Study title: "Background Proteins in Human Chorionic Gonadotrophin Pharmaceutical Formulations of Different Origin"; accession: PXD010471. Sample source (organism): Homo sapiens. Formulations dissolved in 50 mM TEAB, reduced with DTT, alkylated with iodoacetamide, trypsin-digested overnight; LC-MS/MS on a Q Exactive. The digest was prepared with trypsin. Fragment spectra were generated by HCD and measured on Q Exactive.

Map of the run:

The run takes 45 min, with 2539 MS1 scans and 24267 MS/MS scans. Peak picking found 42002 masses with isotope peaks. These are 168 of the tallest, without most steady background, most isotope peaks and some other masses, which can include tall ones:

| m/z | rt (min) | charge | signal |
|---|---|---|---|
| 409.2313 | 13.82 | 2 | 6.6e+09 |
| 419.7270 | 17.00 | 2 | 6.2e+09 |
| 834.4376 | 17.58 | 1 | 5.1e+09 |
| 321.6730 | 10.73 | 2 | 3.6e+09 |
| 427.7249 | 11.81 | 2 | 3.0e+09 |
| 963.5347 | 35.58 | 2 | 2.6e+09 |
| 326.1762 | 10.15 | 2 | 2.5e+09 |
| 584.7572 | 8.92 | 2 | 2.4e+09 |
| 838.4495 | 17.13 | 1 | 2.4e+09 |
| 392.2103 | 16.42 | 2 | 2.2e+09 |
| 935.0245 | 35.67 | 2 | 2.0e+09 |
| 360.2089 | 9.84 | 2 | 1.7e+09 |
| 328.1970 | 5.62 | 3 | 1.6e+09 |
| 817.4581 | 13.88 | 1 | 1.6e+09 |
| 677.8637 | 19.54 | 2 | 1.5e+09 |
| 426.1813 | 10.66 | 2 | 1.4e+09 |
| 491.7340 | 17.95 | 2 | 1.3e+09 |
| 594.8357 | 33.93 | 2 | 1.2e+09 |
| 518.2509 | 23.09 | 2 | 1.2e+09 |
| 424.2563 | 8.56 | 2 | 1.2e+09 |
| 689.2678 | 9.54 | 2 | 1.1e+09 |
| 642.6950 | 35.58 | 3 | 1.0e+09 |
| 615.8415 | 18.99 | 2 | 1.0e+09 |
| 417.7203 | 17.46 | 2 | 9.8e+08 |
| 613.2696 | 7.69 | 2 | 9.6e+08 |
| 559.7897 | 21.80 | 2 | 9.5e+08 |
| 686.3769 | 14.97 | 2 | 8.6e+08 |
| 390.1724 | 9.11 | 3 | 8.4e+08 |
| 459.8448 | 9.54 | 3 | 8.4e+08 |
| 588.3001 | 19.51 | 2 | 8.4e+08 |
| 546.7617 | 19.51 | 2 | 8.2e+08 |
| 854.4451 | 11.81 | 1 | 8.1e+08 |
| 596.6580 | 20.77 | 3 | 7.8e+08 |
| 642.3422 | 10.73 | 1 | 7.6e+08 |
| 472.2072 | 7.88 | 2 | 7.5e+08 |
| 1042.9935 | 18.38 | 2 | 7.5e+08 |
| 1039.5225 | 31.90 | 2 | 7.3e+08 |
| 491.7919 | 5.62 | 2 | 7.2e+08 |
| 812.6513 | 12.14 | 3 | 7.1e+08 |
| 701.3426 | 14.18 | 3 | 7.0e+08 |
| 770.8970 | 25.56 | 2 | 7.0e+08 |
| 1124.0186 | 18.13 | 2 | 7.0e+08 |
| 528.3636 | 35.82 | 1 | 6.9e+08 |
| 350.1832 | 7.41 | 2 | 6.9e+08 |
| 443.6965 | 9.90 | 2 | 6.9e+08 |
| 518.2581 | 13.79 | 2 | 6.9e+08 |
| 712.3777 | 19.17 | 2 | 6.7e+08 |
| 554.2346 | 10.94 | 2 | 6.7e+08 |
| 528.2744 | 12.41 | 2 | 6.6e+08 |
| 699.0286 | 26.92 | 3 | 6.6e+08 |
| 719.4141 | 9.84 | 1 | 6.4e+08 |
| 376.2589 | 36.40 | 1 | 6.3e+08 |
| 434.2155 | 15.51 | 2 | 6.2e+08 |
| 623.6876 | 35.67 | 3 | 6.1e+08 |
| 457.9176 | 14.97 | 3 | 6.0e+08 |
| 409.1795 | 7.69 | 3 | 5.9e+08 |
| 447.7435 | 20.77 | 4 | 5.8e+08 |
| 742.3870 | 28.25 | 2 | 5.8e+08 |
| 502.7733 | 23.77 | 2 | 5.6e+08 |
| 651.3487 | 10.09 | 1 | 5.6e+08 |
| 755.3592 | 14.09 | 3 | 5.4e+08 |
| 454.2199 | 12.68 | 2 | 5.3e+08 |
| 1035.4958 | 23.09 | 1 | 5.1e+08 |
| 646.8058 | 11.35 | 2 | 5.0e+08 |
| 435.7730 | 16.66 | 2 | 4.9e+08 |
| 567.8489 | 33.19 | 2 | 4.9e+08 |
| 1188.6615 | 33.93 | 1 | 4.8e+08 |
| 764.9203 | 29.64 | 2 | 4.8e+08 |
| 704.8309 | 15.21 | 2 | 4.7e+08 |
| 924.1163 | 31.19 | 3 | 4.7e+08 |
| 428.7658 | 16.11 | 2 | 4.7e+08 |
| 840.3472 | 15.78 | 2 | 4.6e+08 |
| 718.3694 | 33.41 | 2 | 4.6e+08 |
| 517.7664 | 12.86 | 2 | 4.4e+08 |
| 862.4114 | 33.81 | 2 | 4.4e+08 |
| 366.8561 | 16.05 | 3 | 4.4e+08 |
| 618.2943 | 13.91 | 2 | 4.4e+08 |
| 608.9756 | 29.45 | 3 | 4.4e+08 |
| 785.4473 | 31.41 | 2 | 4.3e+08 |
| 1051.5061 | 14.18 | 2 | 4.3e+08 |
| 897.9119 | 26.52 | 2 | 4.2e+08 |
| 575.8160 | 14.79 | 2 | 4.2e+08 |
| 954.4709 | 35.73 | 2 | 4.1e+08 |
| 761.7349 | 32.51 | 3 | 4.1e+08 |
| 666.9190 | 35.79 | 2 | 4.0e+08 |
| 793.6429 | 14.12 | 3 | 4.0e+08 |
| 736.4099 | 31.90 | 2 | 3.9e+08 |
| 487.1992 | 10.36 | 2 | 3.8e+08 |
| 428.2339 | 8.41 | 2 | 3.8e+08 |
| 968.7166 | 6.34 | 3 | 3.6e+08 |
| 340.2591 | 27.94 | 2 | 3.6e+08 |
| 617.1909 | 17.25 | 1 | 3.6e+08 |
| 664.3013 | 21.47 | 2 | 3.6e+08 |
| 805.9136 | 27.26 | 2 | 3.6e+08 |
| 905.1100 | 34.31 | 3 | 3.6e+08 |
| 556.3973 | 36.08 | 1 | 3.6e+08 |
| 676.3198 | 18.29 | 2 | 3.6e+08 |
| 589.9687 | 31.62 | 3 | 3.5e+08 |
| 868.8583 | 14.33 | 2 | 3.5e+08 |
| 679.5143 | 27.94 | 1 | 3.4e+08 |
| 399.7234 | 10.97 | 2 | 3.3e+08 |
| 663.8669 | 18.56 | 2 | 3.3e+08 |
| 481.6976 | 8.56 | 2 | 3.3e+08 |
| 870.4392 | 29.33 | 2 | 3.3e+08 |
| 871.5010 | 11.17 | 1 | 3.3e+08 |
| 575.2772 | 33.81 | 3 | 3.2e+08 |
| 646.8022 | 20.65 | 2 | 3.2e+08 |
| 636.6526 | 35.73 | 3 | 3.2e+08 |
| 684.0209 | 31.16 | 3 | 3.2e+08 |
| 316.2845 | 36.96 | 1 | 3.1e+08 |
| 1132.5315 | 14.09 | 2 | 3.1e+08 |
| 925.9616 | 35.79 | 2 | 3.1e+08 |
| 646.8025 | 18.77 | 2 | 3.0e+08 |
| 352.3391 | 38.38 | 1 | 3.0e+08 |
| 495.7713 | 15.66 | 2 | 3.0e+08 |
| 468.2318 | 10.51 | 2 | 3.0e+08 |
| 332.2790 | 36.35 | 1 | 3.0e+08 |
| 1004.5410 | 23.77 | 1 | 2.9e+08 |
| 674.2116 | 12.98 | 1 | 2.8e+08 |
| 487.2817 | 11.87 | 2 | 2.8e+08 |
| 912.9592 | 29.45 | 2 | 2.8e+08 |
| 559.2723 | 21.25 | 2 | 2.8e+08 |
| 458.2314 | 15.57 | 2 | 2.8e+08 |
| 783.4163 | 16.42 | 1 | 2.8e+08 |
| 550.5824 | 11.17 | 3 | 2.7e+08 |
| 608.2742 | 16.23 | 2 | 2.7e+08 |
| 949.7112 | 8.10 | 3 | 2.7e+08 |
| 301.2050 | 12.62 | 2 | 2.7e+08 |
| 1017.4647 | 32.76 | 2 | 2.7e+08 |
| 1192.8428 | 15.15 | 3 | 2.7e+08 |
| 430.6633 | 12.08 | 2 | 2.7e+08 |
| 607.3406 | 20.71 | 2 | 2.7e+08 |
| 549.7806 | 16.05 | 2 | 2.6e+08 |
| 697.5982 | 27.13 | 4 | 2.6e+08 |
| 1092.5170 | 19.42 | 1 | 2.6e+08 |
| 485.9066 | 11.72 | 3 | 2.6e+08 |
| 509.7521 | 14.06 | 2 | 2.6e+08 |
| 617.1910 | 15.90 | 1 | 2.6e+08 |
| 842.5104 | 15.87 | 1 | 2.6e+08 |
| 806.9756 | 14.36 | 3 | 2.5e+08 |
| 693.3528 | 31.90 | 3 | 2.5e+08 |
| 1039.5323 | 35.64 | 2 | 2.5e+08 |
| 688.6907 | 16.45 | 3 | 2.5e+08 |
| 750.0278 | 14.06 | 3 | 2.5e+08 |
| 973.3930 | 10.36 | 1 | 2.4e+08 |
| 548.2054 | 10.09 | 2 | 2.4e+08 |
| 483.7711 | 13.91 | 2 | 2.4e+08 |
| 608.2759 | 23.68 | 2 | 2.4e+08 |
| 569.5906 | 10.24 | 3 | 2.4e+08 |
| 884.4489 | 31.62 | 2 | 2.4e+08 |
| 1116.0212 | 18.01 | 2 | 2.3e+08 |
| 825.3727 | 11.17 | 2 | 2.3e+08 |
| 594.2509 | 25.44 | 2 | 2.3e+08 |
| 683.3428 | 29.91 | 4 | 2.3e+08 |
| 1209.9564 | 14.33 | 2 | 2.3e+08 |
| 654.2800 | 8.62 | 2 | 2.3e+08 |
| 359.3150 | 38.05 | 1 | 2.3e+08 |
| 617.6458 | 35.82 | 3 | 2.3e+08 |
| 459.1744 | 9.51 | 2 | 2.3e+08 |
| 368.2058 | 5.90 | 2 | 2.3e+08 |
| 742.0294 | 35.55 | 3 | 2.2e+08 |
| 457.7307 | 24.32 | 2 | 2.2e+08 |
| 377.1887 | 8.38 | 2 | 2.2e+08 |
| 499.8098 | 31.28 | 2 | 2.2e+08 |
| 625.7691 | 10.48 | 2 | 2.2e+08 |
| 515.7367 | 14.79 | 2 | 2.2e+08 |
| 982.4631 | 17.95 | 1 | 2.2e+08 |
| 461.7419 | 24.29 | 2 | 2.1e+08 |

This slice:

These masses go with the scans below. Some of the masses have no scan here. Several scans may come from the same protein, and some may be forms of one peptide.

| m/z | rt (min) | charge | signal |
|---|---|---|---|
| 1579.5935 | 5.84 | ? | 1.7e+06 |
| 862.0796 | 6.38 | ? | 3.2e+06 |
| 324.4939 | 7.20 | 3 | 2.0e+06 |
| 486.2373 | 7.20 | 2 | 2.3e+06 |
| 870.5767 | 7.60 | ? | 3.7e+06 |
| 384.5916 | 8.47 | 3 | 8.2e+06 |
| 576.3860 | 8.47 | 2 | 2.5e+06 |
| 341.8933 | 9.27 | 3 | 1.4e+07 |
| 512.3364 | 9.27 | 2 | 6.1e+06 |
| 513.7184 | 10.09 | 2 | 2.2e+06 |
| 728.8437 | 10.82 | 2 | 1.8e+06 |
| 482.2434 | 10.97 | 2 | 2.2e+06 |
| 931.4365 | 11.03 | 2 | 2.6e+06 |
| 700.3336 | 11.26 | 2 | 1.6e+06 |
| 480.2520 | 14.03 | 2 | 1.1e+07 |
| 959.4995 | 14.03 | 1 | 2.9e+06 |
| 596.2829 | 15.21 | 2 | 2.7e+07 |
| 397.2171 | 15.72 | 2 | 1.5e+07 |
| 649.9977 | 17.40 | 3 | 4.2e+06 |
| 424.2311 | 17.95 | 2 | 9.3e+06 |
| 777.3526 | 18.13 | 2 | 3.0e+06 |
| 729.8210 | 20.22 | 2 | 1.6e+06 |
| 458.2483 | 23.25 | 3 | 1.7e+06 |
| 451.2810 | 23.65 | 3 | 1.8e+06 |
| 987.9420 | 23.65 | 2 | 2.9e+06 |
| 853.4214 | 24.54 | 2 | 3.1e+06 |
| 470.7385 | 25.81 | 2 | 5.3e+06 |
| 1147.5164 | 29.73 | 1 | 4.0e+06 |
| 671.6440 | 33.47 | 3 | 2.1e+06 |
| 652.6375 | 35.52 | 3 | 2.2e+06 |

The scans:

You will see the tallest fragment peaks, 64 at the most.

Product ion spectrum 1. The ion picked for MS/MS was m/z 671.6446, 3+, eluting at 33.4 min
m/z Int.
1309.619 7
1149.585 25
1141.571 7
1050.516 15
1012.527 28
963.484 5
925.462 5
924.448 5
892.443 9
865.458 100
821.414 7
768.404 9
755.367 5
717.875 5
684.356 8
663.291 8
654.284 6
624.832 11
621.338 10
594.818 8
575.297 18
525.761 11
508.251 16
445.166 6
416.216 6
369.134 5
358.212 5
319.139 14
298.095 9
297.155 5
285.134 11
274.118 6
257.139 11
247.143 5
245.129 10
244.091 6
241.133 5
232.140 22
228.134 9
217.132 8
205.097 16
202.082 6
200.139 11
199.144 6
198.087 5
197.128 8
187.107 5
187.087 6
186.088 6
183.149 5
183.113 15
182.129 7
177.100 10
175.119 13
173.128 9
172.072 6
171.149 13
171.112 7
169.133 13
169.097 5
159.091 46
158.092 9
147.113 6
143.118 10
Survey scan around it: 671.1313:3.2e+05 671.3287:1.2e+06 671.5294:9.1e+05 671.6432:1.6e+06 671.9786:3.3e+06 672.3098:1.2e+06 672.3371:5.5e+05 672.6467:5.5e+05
Putative peptide: FGNADGAAC(cam)HFPFIFEGR
Confidence: 0.99
Peak assignments:
m/z 175.119: y1+
m/z 232.140: y2+
m/z 508.251: y4+
m/z 621.338: y5+
m/z 768.404: y6+
m/z 865.458: y7+
m/z 1012.527: y8+
m/z 1149.585: y9+
m/z 575.297: y9++
m/z 1309.619: y10+
m/z 205.097: b2+
m/z 319.139: b3+
m/z 158.092: y1-NH3+
m/z 187.087: b2-H2O+
m/z 177.100: a2+
m/z 172.072: int GN
m/z 186.088: int NA
m/z 217.132: int FP-CO
m/z 244.091: int ADG
m/z 245.129: int FP
m/z 257.139: int HF-CO
m/z 285.134: int HF
m/z 298.095: int C(cam)H
m/z 358.212: int PFI
m/z 369.134: int AC(cam)H
m/z 445.166: int C(cam)HF

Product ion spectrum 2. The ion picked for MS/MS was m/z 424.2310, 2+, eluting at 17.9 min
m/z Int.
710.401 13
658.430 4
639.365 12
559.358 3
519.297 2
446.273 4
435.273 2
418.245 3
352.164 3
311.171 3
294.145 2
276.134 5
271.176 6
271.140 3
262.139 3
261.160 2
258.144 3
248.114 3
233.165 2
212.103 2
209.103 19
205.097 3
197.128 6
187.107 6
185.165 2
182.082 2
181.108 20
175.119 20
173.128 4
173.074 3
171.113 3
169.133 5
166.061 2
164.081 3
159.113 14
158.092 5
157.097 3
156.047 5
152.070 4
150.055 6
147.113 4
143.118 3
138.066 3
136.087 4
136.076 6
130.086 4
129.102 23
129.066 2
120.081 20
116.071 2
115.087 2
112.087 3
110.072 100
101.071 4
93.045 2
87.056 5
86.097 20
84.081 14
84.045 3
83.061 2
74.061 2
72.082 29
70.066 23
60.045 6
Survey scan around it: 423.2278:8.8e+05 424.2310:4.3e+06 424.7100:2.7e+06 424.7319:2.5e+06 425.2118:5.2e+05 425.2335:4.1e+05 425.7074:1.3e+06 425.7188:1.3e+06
Putative peptide: HAGFFLR
Confidence: 0.95
Peak assignments:
m/z 175.119: y1+
m/z 435.273: y3+
m/z 639.365: y5+
m/z 710.401: y6+
m/z 209.103: b2+
m/z 158.092: y1-NH3+
m/z 271.176: y2-NH3+
m/z 418.245: y3-NH3+
m/z 248.114: b3-H2O+
m/z 181.108: a2+
m/z 101.071: int AG-CO
m/z 129.066: int AG
m/z 205.097: int GF
m/z 233.165: int FL-CO
m/z 261.160: int FL
m/z 276.134: int AGF
m/z 352.164: int GFF
m/z 86.097: immonium L/I
m/z 110.072: immonium H
m/z 112.087: immonium R-NH3
m/z 120.081: immonium F

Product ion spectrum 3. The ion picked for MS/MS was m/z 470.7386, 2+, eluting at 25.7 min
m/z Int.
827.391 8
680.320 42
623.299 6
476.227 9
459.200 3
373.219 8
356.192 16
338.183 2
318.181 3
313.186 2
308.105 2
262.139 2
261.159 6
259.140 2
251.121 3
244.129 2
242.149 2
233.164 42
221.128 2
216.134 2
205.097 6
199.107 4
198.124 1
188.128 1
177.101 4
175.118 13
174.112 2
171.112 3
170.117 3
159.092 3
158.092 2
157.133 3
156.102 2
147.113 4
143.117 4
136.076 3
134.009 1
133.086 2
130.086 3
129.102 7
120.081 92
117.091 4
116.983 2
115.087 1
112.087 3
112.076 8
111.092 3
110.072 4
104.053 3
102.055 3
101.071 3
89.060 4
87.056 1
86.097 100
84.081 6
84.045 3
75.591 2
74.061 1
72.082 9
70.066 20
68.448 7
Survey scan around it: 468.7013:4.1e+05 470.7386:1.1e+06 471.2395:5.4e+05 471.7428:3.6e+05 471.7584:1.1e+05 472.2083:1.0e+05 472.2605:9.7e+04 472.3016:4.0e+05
Putative peptide: LFGFCPTR
Confidence: 0.99
Peak assignments:
m/z 175.118: y1+
m/z 373.219: y3+
m/z 476.227: y4+
m/z 623.299: y5+
m/z 680.320: y6+
m/z 827.391: y7+
m/z 261.159: b2+
m/z 318.181: b3+
m/z 158.092: y1-NH3+
m/z 259.140: y2-NH3+
m/z 356.192: y3-NH3+
m/z 459.200: y4-NH3+
m/z 233.164: a2+
m/z 171.112: int PT-CO
m/z 177.101: int FG-CO
m/z 199.107: int PT
m/z 205.097: int FG
m/z 308.105: int GFC
m/z 70.066: immonium P
m/z 74.061: immonium T
m/z 86.097: immonium L/I
m/z 112.087: immonium R-NH3
m/z 120.081: immonium F

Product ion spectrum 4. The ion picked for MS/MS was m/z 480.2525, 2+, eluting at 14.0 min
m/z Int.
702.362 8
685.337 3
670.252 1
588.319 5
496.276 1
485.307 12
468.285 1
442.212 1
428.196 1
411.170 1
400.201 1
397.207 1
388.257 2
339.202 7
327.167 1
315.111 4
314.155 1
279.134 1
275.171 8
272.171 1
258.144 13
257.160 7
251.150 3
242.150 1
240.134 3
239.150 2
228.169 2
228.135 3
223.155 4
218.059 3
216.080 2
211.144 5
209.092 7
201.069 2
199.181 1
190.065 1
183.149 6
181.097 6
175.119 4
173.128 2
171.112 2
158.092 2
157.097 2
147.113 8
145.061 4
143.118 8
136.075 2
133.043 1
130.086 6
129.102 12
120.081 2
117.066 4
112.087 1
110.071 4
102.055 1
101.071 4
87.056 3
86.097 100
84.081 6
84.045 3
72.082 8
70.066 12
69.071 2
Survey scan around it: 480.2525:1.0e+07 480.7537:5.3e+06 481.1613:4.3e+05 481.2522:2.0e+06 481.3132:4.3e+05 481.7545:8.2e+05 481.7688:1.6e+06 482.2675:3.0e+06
Putative peptide: SGINCPIQK
Confidence: 0.99
Peak assignments:
m/z 147.113: y1+
m/z 275.171: y2+
m/z 388.257: y3+
m/z 485.307: y4+
m/z 588.319: y5+
m/z 702.362: y6+
m/z 145.061: b2+
m/z 258.144: b3+
m/z 685.337: b7+
m/z 129.102: y1-H2O+
m/z 130.086: y1-NH3+
m/z 257.160: y2-H2O+
m/z 468.285: y4-NH3+
m/z 240.134: b3-H2O+
m/z 117.066: a2+
m/z 143.118: int GI-CO
m/z 171.112: int GI
m/z 183.149: int PI-CO
m/z 190.065: int NC-CO
m/z 201.069: int CP
m/z 211.144: int PI
m/z 218.059: int NC
m/z 228.135: int IN
m/z 242.150: int IQ
m/z 314.155: int CPI
m/z 315.111: int NCP
m/z 339.202: int PIQ
m/z 428.196: int INCP
m/z 442.212: int CPIQ
m/z 70.066: immonium P
m/z 84.045: immonium Q-NH3
m/z 84.081: immonium K-NH3
m/z 86.097: immonium L/I
m/z 87.056: immonium N
m/z 101.071: immonium Q

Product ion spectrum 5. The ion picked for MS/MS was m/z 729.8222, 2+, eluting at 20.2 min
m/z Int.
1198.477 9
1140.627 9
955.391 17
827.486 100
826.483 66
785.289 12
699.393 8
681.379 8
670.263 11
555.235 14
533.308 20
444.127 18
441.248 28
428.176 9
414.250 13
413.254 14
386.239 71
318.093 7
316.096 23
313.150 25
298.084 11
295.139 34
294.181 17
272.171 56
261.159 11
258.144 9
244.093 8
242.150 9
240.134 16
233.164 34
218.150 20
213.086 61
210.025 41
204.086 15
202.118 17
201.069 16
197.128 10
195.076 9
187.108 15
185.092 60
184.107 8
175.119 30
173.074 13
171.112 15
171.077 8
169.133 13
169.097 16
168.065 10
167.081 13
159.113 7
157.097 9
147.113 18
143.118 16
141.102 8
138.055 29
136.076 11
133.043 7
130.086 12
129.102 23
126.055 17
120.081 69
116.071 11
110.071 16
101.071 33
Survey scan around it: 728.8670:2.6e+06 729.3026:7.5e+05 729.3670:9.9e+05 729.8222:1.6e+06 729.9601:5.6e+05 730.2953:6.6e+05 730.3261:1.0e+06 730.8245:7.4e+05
Putative peptide: FLDQGLDDNYCR
Confidence: 0.90
Peak assignments:
m/z 175.119: y1+
m/z 555.235: y4+
m/z 670.263: y5+
m/z 785.289: y6+
m/z 955.391: y8+
m/z 1198.477: y10+
m/z 261.159: b2+
m/z 233.164: a2+
m/z 101.071: immonium Q
m/z 120.081: immonium F
m/z 136.076: immonium Y

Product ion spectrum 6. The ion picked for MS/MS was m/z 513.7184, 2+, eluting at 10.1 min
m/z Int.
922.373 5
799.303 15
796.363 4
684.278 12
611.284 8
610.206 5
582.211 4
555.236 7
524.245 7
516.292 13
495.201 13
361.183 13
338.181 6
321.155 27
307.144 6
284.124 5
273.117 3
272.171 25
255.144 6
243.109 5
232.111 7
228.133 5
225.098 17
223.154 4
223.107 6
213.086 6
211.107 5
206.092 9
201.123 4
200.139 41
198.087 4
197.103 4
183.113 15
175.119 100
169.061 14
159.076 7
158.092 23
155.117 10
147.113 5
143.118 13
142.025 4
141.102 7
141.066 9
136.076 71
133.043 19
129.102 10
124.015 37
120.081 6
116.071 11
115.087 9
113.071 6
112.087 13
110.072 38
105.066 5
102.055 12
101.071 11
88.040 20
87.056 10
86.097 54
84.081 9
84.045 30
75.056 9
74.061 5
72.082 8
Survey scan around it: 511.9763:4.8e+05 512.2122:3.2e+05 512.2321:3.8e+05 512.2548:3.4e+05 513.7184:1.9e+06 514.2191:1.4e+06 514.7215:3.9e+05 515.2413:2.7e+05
Putative peptide: NLDENYCR
Confidence: 0.95
Peak assignments:
m/z 175.119: y1+
m/z 555.236: y4+
m/z 684.278: y5+
m/z 799.303: y6+
m/z 228.133: b2+
m/z 158.092: y1-NH3+
m/z 211.107: b2-NH3+
m/z 87.056: a1+
m/z 200.139: a2+
m/z 84.045: immonium E-H2O
m/z 86.097: immonium L/I
m/z 88.040: immonium D
m/z 102.055: immonium E
m/z 112.087: immonium R-NH3
m/z 136.076: immonium Y

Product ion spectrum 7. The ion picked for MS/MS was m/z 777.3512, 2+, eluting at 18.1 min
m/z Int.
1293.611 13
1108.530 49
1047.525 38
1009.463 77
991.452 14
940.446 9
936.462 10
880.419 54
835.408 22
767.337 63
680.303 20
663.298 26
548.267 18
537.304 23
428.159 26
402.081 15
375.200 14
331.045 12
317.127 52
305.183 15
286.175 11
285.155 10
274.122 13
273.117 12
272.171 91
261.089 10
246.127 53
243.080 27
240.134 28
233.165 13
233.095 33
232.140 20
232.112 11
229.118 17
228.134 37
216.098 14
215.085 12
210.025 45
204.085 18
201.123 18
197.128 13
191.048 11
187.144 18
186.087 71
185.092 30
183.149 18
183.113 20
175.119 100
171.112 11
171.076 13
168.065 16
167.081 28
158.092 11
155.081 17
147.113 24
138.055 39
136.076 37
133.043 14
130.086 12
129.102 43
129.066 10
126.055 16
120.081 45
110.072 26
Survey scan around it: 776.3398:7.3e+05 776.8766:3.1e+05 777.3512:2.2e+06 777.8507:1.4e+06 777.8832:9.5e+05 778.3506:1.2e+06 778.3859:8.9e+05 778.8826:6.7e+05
Putative peptide: EMGQVEISSCTVDR
Confidence: 0.99
Peak assignments:
m/z 175.119: y1+
m/z 680.303: y6+
m/z 767.337: y7+
m/z 880.419: y8+
m/z 1009.463: y9+
m/z 1108.530: y10+
m/z 1293.611: y12+
m/z 261.089: b2+
m/z 158.092: y1-NH3+
m/z 273.117: y2-NH3+
m/z 991.452: y9-H2O+
m/z 243.080: b2-H2O+
m/z 428.159: b4-H2O+
m/z 233.095: a2+
m/z 285.155: int GQV
m/z 317.127: int MGQ

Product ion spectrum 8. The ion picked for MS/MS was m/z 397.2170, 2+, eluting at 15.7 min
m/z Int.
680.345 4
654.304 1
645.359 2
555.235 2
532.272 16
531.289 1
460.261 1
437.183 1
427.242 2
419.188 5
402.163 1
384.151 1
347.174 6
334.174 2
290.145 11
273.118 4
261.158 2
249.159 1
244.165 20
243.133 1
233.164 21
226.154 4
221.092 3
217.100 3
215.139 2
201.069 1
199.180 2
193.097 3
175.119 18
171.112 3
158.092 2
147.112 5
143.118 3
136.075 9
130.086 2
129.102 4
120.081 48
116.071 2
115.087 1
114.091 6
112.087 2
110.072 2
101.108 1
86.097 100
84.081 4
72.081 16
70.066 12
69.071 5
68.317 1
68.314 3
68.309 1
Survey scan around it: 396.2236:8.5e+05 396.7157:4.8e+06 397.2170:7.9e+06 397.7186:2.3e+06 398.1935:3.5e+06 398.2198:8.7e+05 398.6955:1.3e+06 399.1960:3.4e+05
Putative peptide: IGYLCPK
Confidence: 0.90
Peak assignments:
m/z 147.112: y1+
m/z 244.165: y2+
m/z 347.174: y3+
m/z 460.261: y4+
m/z 680.345: y6+
m/z 171.112: b2+
m/z 334.174: b3+
m/z 129.102: y1-H2O+
m/z 130.086: y1-NH3+
m/z 226.154: y2-H2O+
m/z 143.118: a2+
m/z 193.097: int GY-CO
m/z 201.069: int CP
m/z 217.100: int LC
m/z 221.092: int GY
m/z 437.183: int GYLC
m/z 70.066: immonium P
m/z 84.081: immonium K-NH3
m/z 86.097: immonium L/I
m/z 101.108: immonium K
m/z 136.075: immonium Y

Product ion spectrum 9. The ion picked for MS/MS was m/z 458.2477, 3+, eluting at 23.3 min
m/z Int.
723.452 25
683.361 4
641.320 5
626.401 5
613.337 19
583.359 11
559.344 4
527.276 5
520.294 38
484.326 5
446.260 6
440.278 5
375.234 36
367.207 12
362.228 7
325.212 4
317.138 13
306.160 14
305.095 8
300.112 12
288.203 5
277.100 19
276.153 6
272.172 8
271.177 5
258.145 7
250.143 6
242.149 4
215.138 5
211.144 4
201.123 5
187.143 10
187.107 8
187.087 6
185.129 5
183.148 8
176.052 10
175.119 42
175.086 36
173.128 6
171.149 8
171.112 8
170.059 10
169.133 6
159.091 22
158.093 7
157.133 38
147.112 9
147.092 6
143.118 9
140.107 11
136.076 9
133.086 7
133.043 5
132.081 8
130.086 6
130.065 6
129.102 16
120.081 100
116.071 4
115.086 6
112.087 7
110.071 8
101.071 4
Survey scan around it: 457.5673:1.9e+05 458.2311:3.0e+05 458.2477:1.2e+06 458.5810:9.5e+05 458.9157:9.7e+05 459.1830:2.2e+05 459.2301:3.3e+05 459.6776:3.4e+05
Putative peptide: FWC(cam)RPPQILR
Confidence: 0.99
Peak assignments:
m/z 175.119: y1+
m/z 288.203: y2+
m/z 626.401: y5+
m/z 723.452: y6+
m/z 362.228: y6++
m/z 440.278: y7++
m/z 520.294: y8++
m/z 613.337: y9++
m/z 158.093: y1-NH3+
m/z 271.177: y2-NH3+
m/z 317.138: b4-NH3++
m/z 306.160: a2+
m/z 242.149: int QI
m/z 101.071: immonium Q
m/z 112.087: immonium R-NH3
m/z 120.081: immonium F
m/z 133.043: immonium C(cam)
m/z 159.091: immonium W

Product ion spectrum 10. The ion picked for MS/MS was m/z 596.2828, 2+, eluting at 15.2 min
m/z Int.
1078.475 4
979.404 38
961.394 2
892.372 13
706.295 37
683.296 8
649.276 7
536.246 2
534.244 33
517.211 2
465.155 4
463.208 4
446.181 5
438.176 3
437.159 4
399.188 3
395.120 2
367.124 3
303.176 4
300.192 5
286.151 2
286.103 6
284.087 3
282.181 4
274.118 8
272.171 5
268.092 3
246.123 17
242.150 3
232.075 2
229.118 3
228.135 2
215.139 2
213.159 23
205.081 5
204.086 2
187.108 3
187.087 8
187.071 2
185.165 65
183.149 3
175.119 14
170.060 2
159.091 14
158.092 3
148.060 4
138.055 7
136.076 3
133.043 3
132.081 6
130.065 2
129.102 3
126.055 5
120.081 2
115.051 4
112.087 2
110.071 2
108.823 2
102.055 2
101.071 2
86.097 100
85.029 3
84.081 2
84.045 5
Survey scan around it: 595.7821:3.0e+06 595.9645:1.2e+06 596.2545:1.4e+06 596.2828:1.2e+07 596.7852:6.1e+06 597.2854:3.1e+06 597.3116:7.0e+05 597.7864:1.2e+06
Putative peptide: IVSWGDAC(cam)GAR
Confidence: 0.99
Peak assignments:
m/z 175.119: y1+
m/z 303.176: y3+
m/z 463.208: y4+
m/z 534.244: y5+
m/z 649.276: y6+
m/z 706.295: y7+
m/z 892.372: y8+
m/z 979.404: y9+
m/z 1078.475: y10+
m/z 213.159: b2+
m/z 300.192: b3+
m/z 158.092: y1-NH3+
m/z 286.151: y3-NH3+
m/z 446.181: y4-NH3+
m/z 438.176: y8-NH3++
m/z 961.394: y9-H2O+
m/z 282.181: b3-H2O+
m/z 185.165: a2+
m/z 187.071: int DA
m/z 187.108: int VS
m/z 232.075: int AC(cam)
m/z 246.123: int SW-CO
m/z 274.118: int SW
m/z 86.097: immonium L/I
m/z 112.087: immonium R-NH3
m/z 133.043: immonium C(cam)
m/z 159.091: immonium W

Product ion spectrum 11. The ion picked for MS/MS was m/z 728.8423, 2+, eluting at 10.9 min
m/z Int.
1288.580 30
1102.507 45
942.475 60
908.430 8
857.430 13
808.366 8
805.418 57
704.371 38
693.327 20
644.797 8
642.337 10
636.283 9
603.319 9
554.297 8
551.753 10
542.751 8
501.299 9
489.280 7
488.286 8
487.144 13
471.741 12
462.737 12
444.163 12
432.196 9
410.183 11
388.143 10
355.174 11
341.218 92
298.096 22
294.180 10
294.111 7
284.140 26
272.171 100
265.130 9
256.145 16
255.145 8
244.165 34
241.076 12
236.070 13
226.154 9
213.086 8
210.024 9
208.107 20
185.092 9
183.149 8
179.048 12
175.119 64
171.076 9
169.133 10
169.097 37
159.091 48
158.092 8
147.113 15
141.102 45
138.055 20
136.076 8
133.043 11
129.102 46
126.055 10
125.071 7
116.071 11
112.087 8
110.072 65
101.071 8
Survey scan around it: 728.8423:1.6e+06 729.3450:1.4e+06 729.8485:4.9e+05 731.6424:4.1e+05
Putative peptide: APWC(cam)HTTNSQVR
Confidence: 0.99
Peak assignments:
m/z 175.119: y1+
m/z 489.280: y4+
m/z 603.319: y5+
m/z 704.371: y6+
m/z 805.418: y7+
m/z 942.475: y8+
m/z 471.741: y8++
m/z 1102.507: y9+
m/z 551.753: y9++
m/z 1288.580: y10+
m/z 644.797: y10++
m/z 693.327: y11++
m/z 169.097: b2+
m/z 355.174: b3+
m/z 158.092: y1-NH3+
m/z 462.737: y8-H2O++
m/z 542.751: y9-H2O++
m/z 636.283: y10-NH3++
m/z 141.102: a2+
m/z 256.145: int PW-CO
m/z 284.140: int PW
m/z 298.096: int C(cam)H
m/z 101.071: immonium Q
m/z 110.072: immonium H
m/z 112.087: immonium R-NH3
m/z 133.043: immonium C(cam)
m/z 159.091: immonium W

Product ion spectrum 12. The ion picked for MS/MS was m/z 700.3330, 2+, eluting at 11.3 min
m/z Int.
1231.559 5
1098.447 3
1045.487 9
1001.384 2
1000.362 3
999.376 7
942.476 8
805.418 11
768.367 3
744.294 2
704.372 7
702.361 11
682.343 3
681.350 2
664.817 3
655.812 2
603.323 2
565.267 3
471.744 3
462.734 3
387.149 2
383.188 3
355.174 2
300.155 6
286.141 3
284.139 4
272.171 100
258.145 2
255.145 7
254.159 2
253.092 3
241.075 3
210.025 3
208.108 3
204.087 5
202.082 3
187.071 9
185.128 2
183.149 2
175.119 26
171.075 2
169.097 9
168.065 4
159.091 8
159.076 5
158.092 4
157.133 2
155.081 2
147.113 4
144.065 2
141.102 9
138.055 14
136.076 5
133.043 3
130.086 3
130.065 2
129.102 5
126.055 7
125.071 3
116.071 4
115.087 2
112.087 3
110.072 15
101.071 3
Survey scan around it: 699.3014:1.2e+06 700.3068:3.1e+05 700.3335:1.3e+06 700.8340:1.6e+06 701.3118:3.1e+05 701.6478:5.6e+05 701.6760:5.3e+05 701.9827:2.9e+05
Relative to scan 11, the neutral mass is about 57.02 Da lighter. The peaks in common include scan 11's b2+, b3+, y1+, y5+, y6+, y7+, y8+ and y8++. Shifted by that mass, divided by the ion's charge: scan 11's y9+ to 1045.487, y10+ to 1231.559, y11++ to 664.817.
Putative peptide: APWCHTTNSQVR
Confidence: 0.99
Peak assignments:
m/z 175.119: y1+
m/z 603.323: y5+
m/z 704.372: y6+
m/z 805.418: y7+
m/z 942.476: y8+
m/z 471.744: y8++
m/z 1045.487: y9+
m/z 1231.559: y10+
m/z 664.817: y11++
m/z 169.097: b2+
m/z 355.174: b3+
m/z 158.092: y1-NH3+
m/z 462.734: y8-H2O++
m/z 655.812: y11-H2O++
m/z 141.102: a2+
m/z 387.149: int PWC
m/z 101.071: immonium Q
m/z 110.072: immonium H
m/z 112.087: immonium R-NH3
m/z 159.091: immonium W

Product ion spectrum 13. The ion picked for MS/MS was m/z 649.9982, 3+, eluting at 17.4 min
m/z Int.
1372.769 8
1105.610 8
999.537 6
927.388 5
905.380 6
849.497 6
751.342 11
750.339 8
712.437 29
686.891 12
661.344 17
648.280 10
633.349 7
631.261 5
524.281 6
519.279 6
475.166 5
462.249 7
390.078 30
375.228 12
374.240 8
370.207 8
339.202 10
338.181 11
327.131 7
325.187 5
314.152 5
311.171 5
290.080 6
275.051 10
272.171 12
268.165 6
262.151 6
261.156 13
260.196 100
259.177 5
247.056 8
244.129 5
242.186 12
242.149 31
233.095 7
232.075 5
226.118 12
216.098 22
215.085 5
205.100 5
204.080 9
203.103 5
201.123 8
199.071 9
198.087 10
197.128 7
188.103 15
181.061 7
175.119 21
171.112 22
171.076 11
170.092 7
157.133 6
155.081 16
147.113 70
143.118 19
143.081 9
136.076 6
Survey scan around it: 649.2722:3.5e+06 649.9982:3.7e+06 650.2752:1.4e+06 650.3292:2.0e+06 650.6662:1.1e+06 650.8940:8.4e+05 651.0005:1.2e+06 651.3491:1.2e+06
Putative peptide: NTEC(cam)APGLGAQHPLQLNK
Confidence: 0.90
Peak assignments:
m/z 147.113: y1+
m/z 261.156: y2+
m/z 374.240: y3+
m/z 712.437: y6+
m/z 849.497: y7+
m/z 1105.610: y10+
m/z 1372.769: y13+
m/z 686.891: y13++
m/z 216.098: b2+
m/z 244.129: y2-NH3+
m/z 198.087: b2-H2O+
m/z 199.071: b2-NH3+
m/z 327.131: b3-H2O+
m/z 188.103: a2+
m/z 226.118: int APG
m/z 242.149: int LGA
m/z 268.165: int PGL
m/z 325.187: int PGLG
m/z 339.202: int PLQ
m/z 370.207: int LGAQ
m/z 524.281: int PGLGAQ

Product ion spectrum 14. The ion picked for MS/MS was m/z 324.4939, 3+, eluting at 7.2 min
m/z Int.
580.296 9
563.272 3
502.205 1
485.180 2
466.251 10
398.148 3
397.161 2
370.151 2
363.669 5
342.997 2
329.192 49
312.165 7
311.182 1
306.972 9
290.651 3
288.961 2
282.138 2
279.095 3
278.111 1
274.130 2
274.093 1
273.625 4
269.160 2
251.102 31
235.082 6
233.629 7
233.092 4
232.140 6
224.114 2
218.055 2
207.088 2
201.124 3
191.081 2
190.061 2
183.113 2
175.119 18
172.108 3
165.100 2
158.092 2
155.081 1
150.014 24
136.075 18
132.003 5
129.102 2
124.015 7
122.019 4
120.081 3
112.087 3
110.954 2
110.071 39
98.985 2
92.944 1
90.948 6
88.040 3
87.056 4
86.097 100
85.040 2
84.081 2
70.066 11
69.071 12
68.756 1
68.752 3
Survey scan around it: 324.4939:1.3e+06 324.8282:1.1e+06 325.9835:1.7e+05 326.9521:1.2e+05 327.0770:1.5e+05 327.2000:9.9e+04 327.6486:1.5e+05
Putative peptide: IDYNHPGR
Confidence: 0.98
Peak assignments:
m/z 175.119: y1+
m/z 232.140: y2+
m/z 329.192: y3+
m/z 165.100: y3++
m/z 466.251: y4+
m/z 233.629: y4++
m/z 580.296: y5+
m/z 290.651: y5++
m/z 158.092: y1-NH3+
m/z 311.182: y3-H2O+
m/z 312.165: y3-NH3+
m/z 563.272: y5-NH3+
m/z 282.138: y5-NH3++
m/z 363.669: y6-NH3++
m/z 201.124: a2+
m/z 155.081: int PG
m/z 251.102: int DY-CO
m/z 278.111: int YN
m/z 279.095: int DY
m/z 70.066: immonium P
m/z 86.097: immonium L/I
m/z 87.056: immonium N
m/z 88.040: immonium D
m/z 110.071: immonium H
m/z 112.087: immonium R-NH3
m/z 136.075: immonium Y

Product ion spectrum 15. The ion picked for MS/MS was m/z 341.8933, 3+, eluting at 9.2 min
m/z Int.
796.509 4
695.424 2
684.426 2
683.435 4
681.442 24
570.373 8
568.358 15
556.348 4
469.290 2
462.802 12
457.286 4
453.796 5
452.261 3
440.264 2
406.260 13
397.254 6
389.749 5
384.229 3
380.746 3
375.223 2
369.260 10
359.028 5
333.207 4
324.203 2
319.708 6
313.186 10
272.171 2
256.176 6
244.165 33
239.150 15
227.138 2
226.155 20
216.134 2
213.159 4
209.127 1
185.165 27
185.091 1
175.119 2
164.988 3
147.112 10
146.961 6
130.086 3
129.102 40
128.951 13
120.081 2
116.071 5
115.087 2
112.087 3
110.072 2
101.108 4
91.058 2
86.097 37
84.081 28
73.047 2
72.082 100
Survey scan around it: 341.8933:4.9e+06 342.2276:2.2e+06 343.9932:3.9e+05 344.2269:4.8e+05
Putative peptide: VLVRPSKPK
Confidence: 0.98
Peak assignments:
m/z 147.112: y1+
m/z 244.165: y2+
m/z 556.348: y5+
m/z 406.260: y7++
m/z 462.802: y8++
m/z 213.159: b2+
m/z 129.102: y1-H2O+
m/z 130.086: y1-NH3+
m/z 227.138: y2-NH3+
m/z 695.424: y6-NH3+
m/z 397.254: y7-H2O++
m/z 453.796: y8-H2O++
m/z 226.155: b4-NH3++
m/z 185.165: a2+
m/z 185.091: int PS
m/z 216.134: int SK
m/z 256.176: int VR
m/z 313.186: int PSK
m/z 369.260: int LVR
m/z 440.264: int VRPS
m/z 469.290: int RPSK
m/z 72.082: immonium V
m/z 84.081: immonium K-NH3
m/z 86.097: immonium L/I
m/z 101.108: immonium K
m/z 112.087: immonium R-NH3

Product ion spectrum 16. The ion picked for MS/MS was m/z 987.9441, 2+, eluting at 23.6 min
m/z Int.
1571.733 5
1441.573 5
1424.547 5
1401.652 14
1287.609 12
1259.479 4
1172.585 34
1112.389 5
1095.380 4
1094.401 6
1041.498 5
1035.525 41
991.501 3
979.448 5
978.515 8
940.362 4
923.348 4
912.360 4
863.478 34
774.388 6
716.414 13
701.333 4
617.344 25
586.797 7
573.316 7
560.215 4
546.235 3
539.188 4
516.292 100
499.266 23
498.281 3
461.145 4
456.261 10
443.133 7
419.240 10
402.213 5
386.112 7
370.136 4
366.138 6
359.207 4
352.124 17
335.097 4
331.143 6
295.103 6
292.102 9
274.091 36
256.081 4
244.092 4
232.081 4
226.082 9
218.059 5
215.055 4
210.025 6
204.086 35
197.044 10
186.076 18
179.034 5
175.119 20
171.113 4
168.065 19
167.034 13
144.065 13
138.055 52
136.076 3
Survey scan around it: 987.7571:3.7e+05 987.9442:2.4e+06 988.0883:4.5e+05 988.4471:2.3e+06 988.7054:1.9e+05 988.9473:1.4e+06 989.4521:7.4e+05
Putative peptide: ENC(cam)GLNDHGDFVTPPFR
Confidence: 0.99
Peak assignments:
m/z 175.119: y1+
m/z 419.240: y3+
m/z 516.292: y4+
m/z 617.344: y5+
m/z 716.414: y6+
m/z 863.478: y7+
m/z 978.515: y8+
m/z 1035.525: y9+
m/z 1172.585: y10+
m/z 586.797: y10++
m/z 1287.609: y11+
m/z 1401.652: y12+
m/z 701.333: y12++
m/z 244.092: b2+
m/z 461.145: b4+
m/z 940.362: b8+
m/z 1259.479: b11+
m/z 402.213: y3-NH3+
m/z 498.281: y4-H2O+
m/z 499.266: y4-NH3+
m/z 226.082: b2-H2O+
m/z 386.112: b3-H2O+
m/z 443.133: b4-H2O+
m/z 1094.401: b10-H2O+
m/z 1095.380: b10-NH3+
m/z 1441.573: b13-H2O+
m/z 912.360: a8+
m/z 171.113: int GL
m/z 218.059: int C(cam)G
m/z 331.143: int C(cam)GL

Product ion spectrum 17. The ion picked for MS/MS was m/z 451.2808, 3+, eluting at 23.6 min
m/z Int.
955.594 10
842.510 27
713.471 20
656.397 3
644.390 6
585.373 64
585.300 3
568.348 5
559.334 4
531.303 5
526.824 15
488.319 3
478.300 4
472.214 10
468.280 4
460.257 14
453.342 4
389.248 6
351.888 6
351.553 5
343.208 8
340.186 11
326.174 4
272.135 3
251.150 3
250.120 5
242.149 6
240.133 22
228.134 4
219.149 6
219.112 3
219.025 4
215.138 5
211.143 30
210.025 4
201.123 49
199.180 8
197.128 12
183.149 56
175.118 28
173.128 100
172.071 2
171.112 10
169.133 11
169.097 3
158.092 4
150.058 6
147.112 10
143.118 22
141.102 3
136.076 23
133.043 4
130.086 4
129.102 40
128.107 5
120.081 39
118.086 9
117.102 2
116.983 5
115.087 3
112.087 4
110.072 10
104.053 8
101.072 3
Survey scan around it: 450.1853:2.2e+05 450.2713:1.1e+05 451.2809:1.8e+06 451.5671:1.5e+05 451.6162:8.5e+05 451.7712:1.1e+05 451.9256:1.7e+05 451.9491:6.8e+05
Putative peptide: SLVPLEKPVTLR
Confidence: 0.99
Peak assignments:
m/z 175.118: y1+
m/z 389.248: y3+
m/z 488.319: y4+
m/z 585.373: y5+
m/z 713.471: y6+
m/z 842.510: y7+
m/z 955.594: y8+
m/z 478.300: y8++
m/z 526.824: y9++
m/z 351.553: y9+++
m/z 201.123: b2+
m/z 158.092: y1-NH3+
m/z 568.348: y5-NH3+
m/z 173.128: a2+
m/z 169.133: int VP-CO
m/z 183.149: int PL-CO
m/z 197.128: int VP
m/z 211.143: int PL
m/z 215.138: int TL
m/z 340.186: int PLE
m/z 468.280: int PLEK
m/z 112.087: immonium R-NH3
m/z 351.888: y9+++ isotope

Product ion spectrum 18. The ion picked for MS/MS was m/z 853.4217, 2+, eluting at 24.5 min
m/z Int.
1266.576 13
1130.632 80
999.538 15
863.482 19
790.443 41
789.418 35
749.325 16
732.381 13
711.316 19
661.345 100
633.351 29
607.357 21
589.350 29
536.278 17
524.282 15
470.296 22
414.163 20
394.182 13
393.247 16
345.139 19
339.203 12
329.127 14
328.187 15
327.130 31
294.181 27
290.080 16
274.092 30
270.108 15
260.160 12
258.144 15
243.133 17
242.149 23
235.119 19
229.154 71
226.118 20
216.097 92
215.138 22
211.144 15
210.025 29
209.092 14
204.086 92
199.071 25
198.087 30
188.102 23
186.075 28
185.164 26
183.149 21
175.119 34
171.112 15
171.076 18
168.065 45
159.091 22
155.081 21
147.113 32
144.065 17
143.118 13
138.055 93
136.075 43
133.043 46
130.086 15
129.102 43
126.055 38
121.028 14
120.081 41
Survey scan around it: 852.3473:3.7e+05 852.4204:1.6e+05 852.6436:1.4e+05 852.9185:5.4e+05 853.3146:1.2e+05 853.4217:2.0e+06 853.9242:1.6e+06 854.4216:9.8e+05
Relative to scan 13, the neutral mass is about 242.14 Da lighter. The peaks in common include that scan's b2+. Shifted by that mass: that scan's y6+ to 470.296 (y4+ here), y7+ to 607.357 (y5+ here), y10+ to 863.482 (y8+ here), y13+ to 1130.632 (y11+ here).
Putative peptide: NTEC(cam)APGLGAQHPLQL
Confidence: 0.90
Peak assignments:
m/z 260.160: y2+
m/z 470.296: y4+
m/z 607.357: y5+
m/z 863.482: y8+
m/z 1130.632: y11+
m/z 216.097: b2+
m/z 345.139: b3+
m/z 242.149: y2-H2O+
m/z 243.133: y2-NH3+
m/z 789.418: y7-NH3+
m/z 198.087: b2-H2O+
m/z 199.071: b2-NH3+
m/z 327.130: b3-H2O+
m/z 188.102: a2+
m/z 226.118: int APG
m/z 329.127: int C(cam)AP
m/z 339.203: int PLQ
m/z 394.182: int GAQH
m/z 524.282: int PGLGAQ
m/z 133.043: immonium C(cam)

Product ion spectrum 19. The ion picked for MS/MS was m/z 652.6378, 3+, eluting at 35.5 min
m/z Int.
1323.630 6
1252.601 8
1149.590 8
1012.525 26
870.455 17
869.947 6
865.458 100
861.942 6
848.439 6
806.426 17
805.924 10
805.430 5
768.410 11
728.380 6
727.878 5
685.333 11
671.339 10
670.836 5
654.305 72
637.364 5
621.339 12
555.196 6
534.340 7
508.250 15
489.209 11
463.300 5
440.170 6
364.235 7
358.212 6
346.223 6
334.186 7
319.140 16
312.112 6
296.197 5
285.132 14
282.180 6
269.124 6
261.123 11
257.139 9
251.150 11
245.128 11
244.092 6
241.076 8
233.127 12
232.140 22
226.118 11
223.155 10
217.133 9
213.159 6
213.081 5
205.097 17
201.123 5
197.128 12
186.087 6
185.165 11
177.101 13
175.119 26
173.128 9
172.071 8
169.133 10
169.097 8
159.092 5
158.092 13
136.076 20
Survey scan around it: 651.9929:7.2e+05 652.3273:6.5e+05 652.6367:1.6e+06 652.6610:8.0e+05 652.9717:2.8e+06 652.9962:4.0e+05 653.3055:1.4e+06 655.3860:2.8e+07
Compared with scan 1, this peptide measures about 57.02 Da lighter. The peaks in common include that scan's y1+, y2+, y4+, y5+, y6+, y7+, y8+ and y9+. Shifted by that mass: scan 1's y10+ to 1252.601.
Putative peptide: FGNADGAACHFPFIFEGR
Confidence: 0.99
Peak assignments:
m/z 175.119: y1+
m/z 232.140: y2+
m/z 508.250: y4+
m/z 621.339: y5+
m/z 768.410: y6+
m/z 865.458: y7+
m/z 1012.525: y8+
m/z 1149.590: y9+
m/z 1252.601: y10+
m/z 1323.630: y11+
m/z 205.097: b2+
m/z 319.140: b3+
m/z 158.092: y1-NH3+
m/z 177.101: a2+
m/z 244.092: int ADG
m/z 312.112: int ACH
m/z 358.212: int PFI

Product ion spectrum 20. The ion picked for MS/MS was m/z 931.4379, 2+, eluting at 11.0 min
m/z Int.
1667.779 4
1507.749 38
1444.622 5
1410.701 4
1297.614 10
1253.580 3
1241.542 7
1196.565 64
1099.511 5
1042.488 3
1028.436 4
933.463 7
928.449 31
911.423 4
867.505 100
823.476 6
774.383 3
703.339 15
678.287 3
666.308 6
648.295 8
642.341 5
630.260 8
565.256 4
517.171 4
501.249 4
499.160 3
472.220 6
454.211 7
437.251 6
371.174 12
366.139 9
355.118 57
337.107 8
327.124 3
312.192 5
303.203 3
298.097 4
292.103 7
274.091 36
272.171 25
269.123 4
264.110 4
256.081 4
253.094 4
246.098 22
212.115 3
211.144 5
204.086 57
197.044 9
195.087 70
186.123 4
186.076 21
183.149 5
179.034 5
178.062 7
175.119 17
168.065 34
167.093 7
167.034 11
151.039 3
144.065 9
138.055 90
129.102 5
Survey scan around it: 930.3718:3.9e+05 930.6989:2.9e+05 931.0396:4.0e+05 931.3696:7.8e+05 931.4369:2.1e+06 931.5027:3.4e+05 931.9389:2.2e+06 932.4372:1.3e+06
Putative peptide: GHC(cam)PLTPGNPGAPSSQER
Confidence: 0.99
Peak assignments:
m/z 175.119: y1+
m/z 703.339: y6+
m/z 928.449: y9+
m/z 1042.488: y10+
m/z 1099.511: y11+
m/z 1196.565: y12+
m/z 1297.614: y13+
m/z 1410.701: y14+
m/z 1507.749: y15+
m/z 1667.779: y16+
m/z 195.087: b2+
m/z 355.118: b3+
m/z 565.256: b5+
m/z 666.308: b6+
m/z 911.423: y9-NH3+
m/z 337.107: b3-H2O+
m/z 648.295: b6-H2O+
m/z 167.093: a2+
m/z 327.124: a3+
m/z 269.123: int PGN
m/z 312.192: int PLT
m/z 371.174: int C(cam)PL
m/z 472.220: int C(cam)PLT

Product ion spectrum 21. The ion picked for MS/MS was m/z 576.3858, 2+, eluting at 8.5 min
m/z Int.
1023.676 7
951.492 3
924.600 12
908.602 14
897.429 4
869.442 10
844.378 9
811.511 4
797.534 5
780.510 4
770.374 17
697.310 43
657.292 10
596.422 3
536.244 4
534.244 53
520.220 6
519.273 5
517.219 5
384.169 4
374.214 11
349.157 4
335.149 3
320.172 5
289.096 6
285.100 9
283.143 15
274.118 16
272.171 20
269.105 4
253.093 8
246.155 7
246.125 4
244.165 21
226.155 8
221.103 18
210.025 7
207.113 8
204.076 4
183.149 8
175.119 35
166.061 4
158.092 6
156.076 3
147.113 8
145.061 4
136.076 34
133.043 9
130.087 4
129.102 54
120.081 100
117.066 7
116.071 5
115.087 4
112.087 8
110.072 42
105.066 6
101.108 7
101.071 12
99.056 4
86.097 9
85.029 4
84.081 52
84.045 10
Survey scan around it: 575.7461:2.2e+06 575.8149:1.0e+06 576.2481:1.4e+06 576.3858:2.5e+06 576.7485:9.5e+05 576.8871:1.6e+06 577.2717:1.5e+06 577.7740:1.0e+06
Putative peptide: KVLVRPSKPK
Confidence: 0.90
Peak assignments:
m/z 147.113: y1+
m/z 244.165: y2+
m/z 811.511: y7+
m/z 924.600: y8+
m/z 1023.676: y9+
m/z 596.422: b5+
m/z 780.510: b7+
m/z 908.602: b8+
m/z 129.102: y1-H2O+
m/z 130.087: y1-NH3+
m/z 226.155: y2-H2O+
m/z 101.108: a1+
m/z 84.081: immonium K-NH3
m/z 86.097: immonium L/I
m/z 112.087: immonium R-NH3

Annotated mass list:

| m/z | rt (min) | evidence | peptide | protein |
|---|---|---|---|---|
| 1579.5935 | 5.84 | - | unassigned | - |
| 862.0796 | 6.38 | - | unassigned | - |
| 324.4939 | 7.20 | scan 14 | IDYNHPGR | CLMP |
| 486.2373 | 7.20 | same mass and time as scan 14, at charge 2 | IDYNHPGR | CLMP |
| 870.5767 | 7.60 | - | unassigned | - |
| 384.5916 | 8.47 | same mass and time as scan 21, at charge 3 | KVLVRPSKPK | CLMP |
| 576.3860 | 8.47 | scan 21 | KVLVRPSKPK | CLMP |
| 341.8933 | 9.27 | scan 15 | VLVRPSKPK | CLMP |
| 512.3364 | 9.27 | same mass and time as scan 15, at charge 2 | VLVRPSKPK | CLMP |
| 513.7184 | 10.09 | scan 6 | NLDENYCR | PLG |
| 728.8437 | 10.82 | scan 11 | APWC(cam)HTTNSQVR | PLG |
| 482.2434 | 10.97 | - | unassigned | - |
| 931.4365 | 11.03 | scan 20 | GHC(cam)PLTPGNPGAPSSQER | IGFLR1 |
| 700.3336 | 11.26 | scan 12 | APWCHTTNSQVR | PLG |
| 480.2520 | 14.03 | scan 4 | SGINCPIQK | NPC2 |
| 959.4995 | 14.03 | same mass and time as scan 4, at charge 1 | SGINCPIQK | NPC2 |
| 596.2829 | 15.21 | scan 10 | IVSWGDAC(cam)GAR | PRSS8 |
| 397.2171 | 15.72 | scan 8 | IGYLCPK | SPINK5 |
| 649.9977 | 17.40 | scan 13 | NTEC(cam)APGLGAQHPLQLNK | TNFRSF11A |
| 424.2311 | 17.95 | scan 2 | HAGFFLR | TNFRSF1A |
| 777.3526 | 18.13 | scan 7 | EMGQVEISSCTVDR | TNFRSF1A |
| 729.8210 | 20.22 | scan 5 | FLDQGLDDNYCR | MST1 (or a close relative) |
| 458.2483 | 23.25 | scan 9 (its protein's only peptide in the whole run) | FWC(cam)RPPQILR | CD300C (rests on one peptide) |
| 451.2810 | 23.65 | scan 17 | SLVPLEKPVTLR | GP6 |
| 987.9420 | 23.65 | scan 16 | ENC(cam)GLNDHGDFVTPPFR | IGFLR1 |
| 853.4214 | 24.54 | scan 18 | NTEC(cam)APGLGAQHPLQL | TNFRSF11A |
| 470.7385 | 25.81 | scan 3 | LFGFCPTR | MMP9 |
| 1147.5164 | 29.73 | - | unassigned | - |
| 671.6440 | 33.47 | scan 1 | FGNADGAAC(cam)HFPFIFEGR | MMP9 |
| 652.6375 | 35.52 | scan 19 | FGNADGAACHFPFIFEGR | MMP9 |

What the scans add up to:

- Scans 1, 3 and 19: 2 peptides of Matrix metalloproteinase-9 (MMP9, P14780). These scans cover residues 222-239 and 325-332 of its 707 residues.
- Scans 2 and 7: 2 peptides of Tumor necrosis factor receptor superfamily member 1A (TNFRSF1A, P19438). These scans cover residues 108-121 and 169-175 of its 455 residues.
- Scans 6, 11 and 12: 2 peptides of Plasminogen (PLG, P00747). These scans cover residues 318-325 and 332-343 of its 810 residues.
- Scans 13 and 18: 2 peptides of Tumor necrosis factor receptor superfamily member 11A (TNFRSF11A, Q9Y6Q6). These scans cover residues 130-147 of its 616 residues.
- Scans 14, 15 and 21: 3 peptides of CXADR-like membrane protein (CLMP, Q9H6B4). These scans cover residues 127-136 and 185-192 of its 373 residues.
- Scans 16 and 20: 2 peptides of IGF-like family receptor 1 (IGFLR1, Q9H665). These scans cover residues 58-74 and 121-138 of its 355 residues.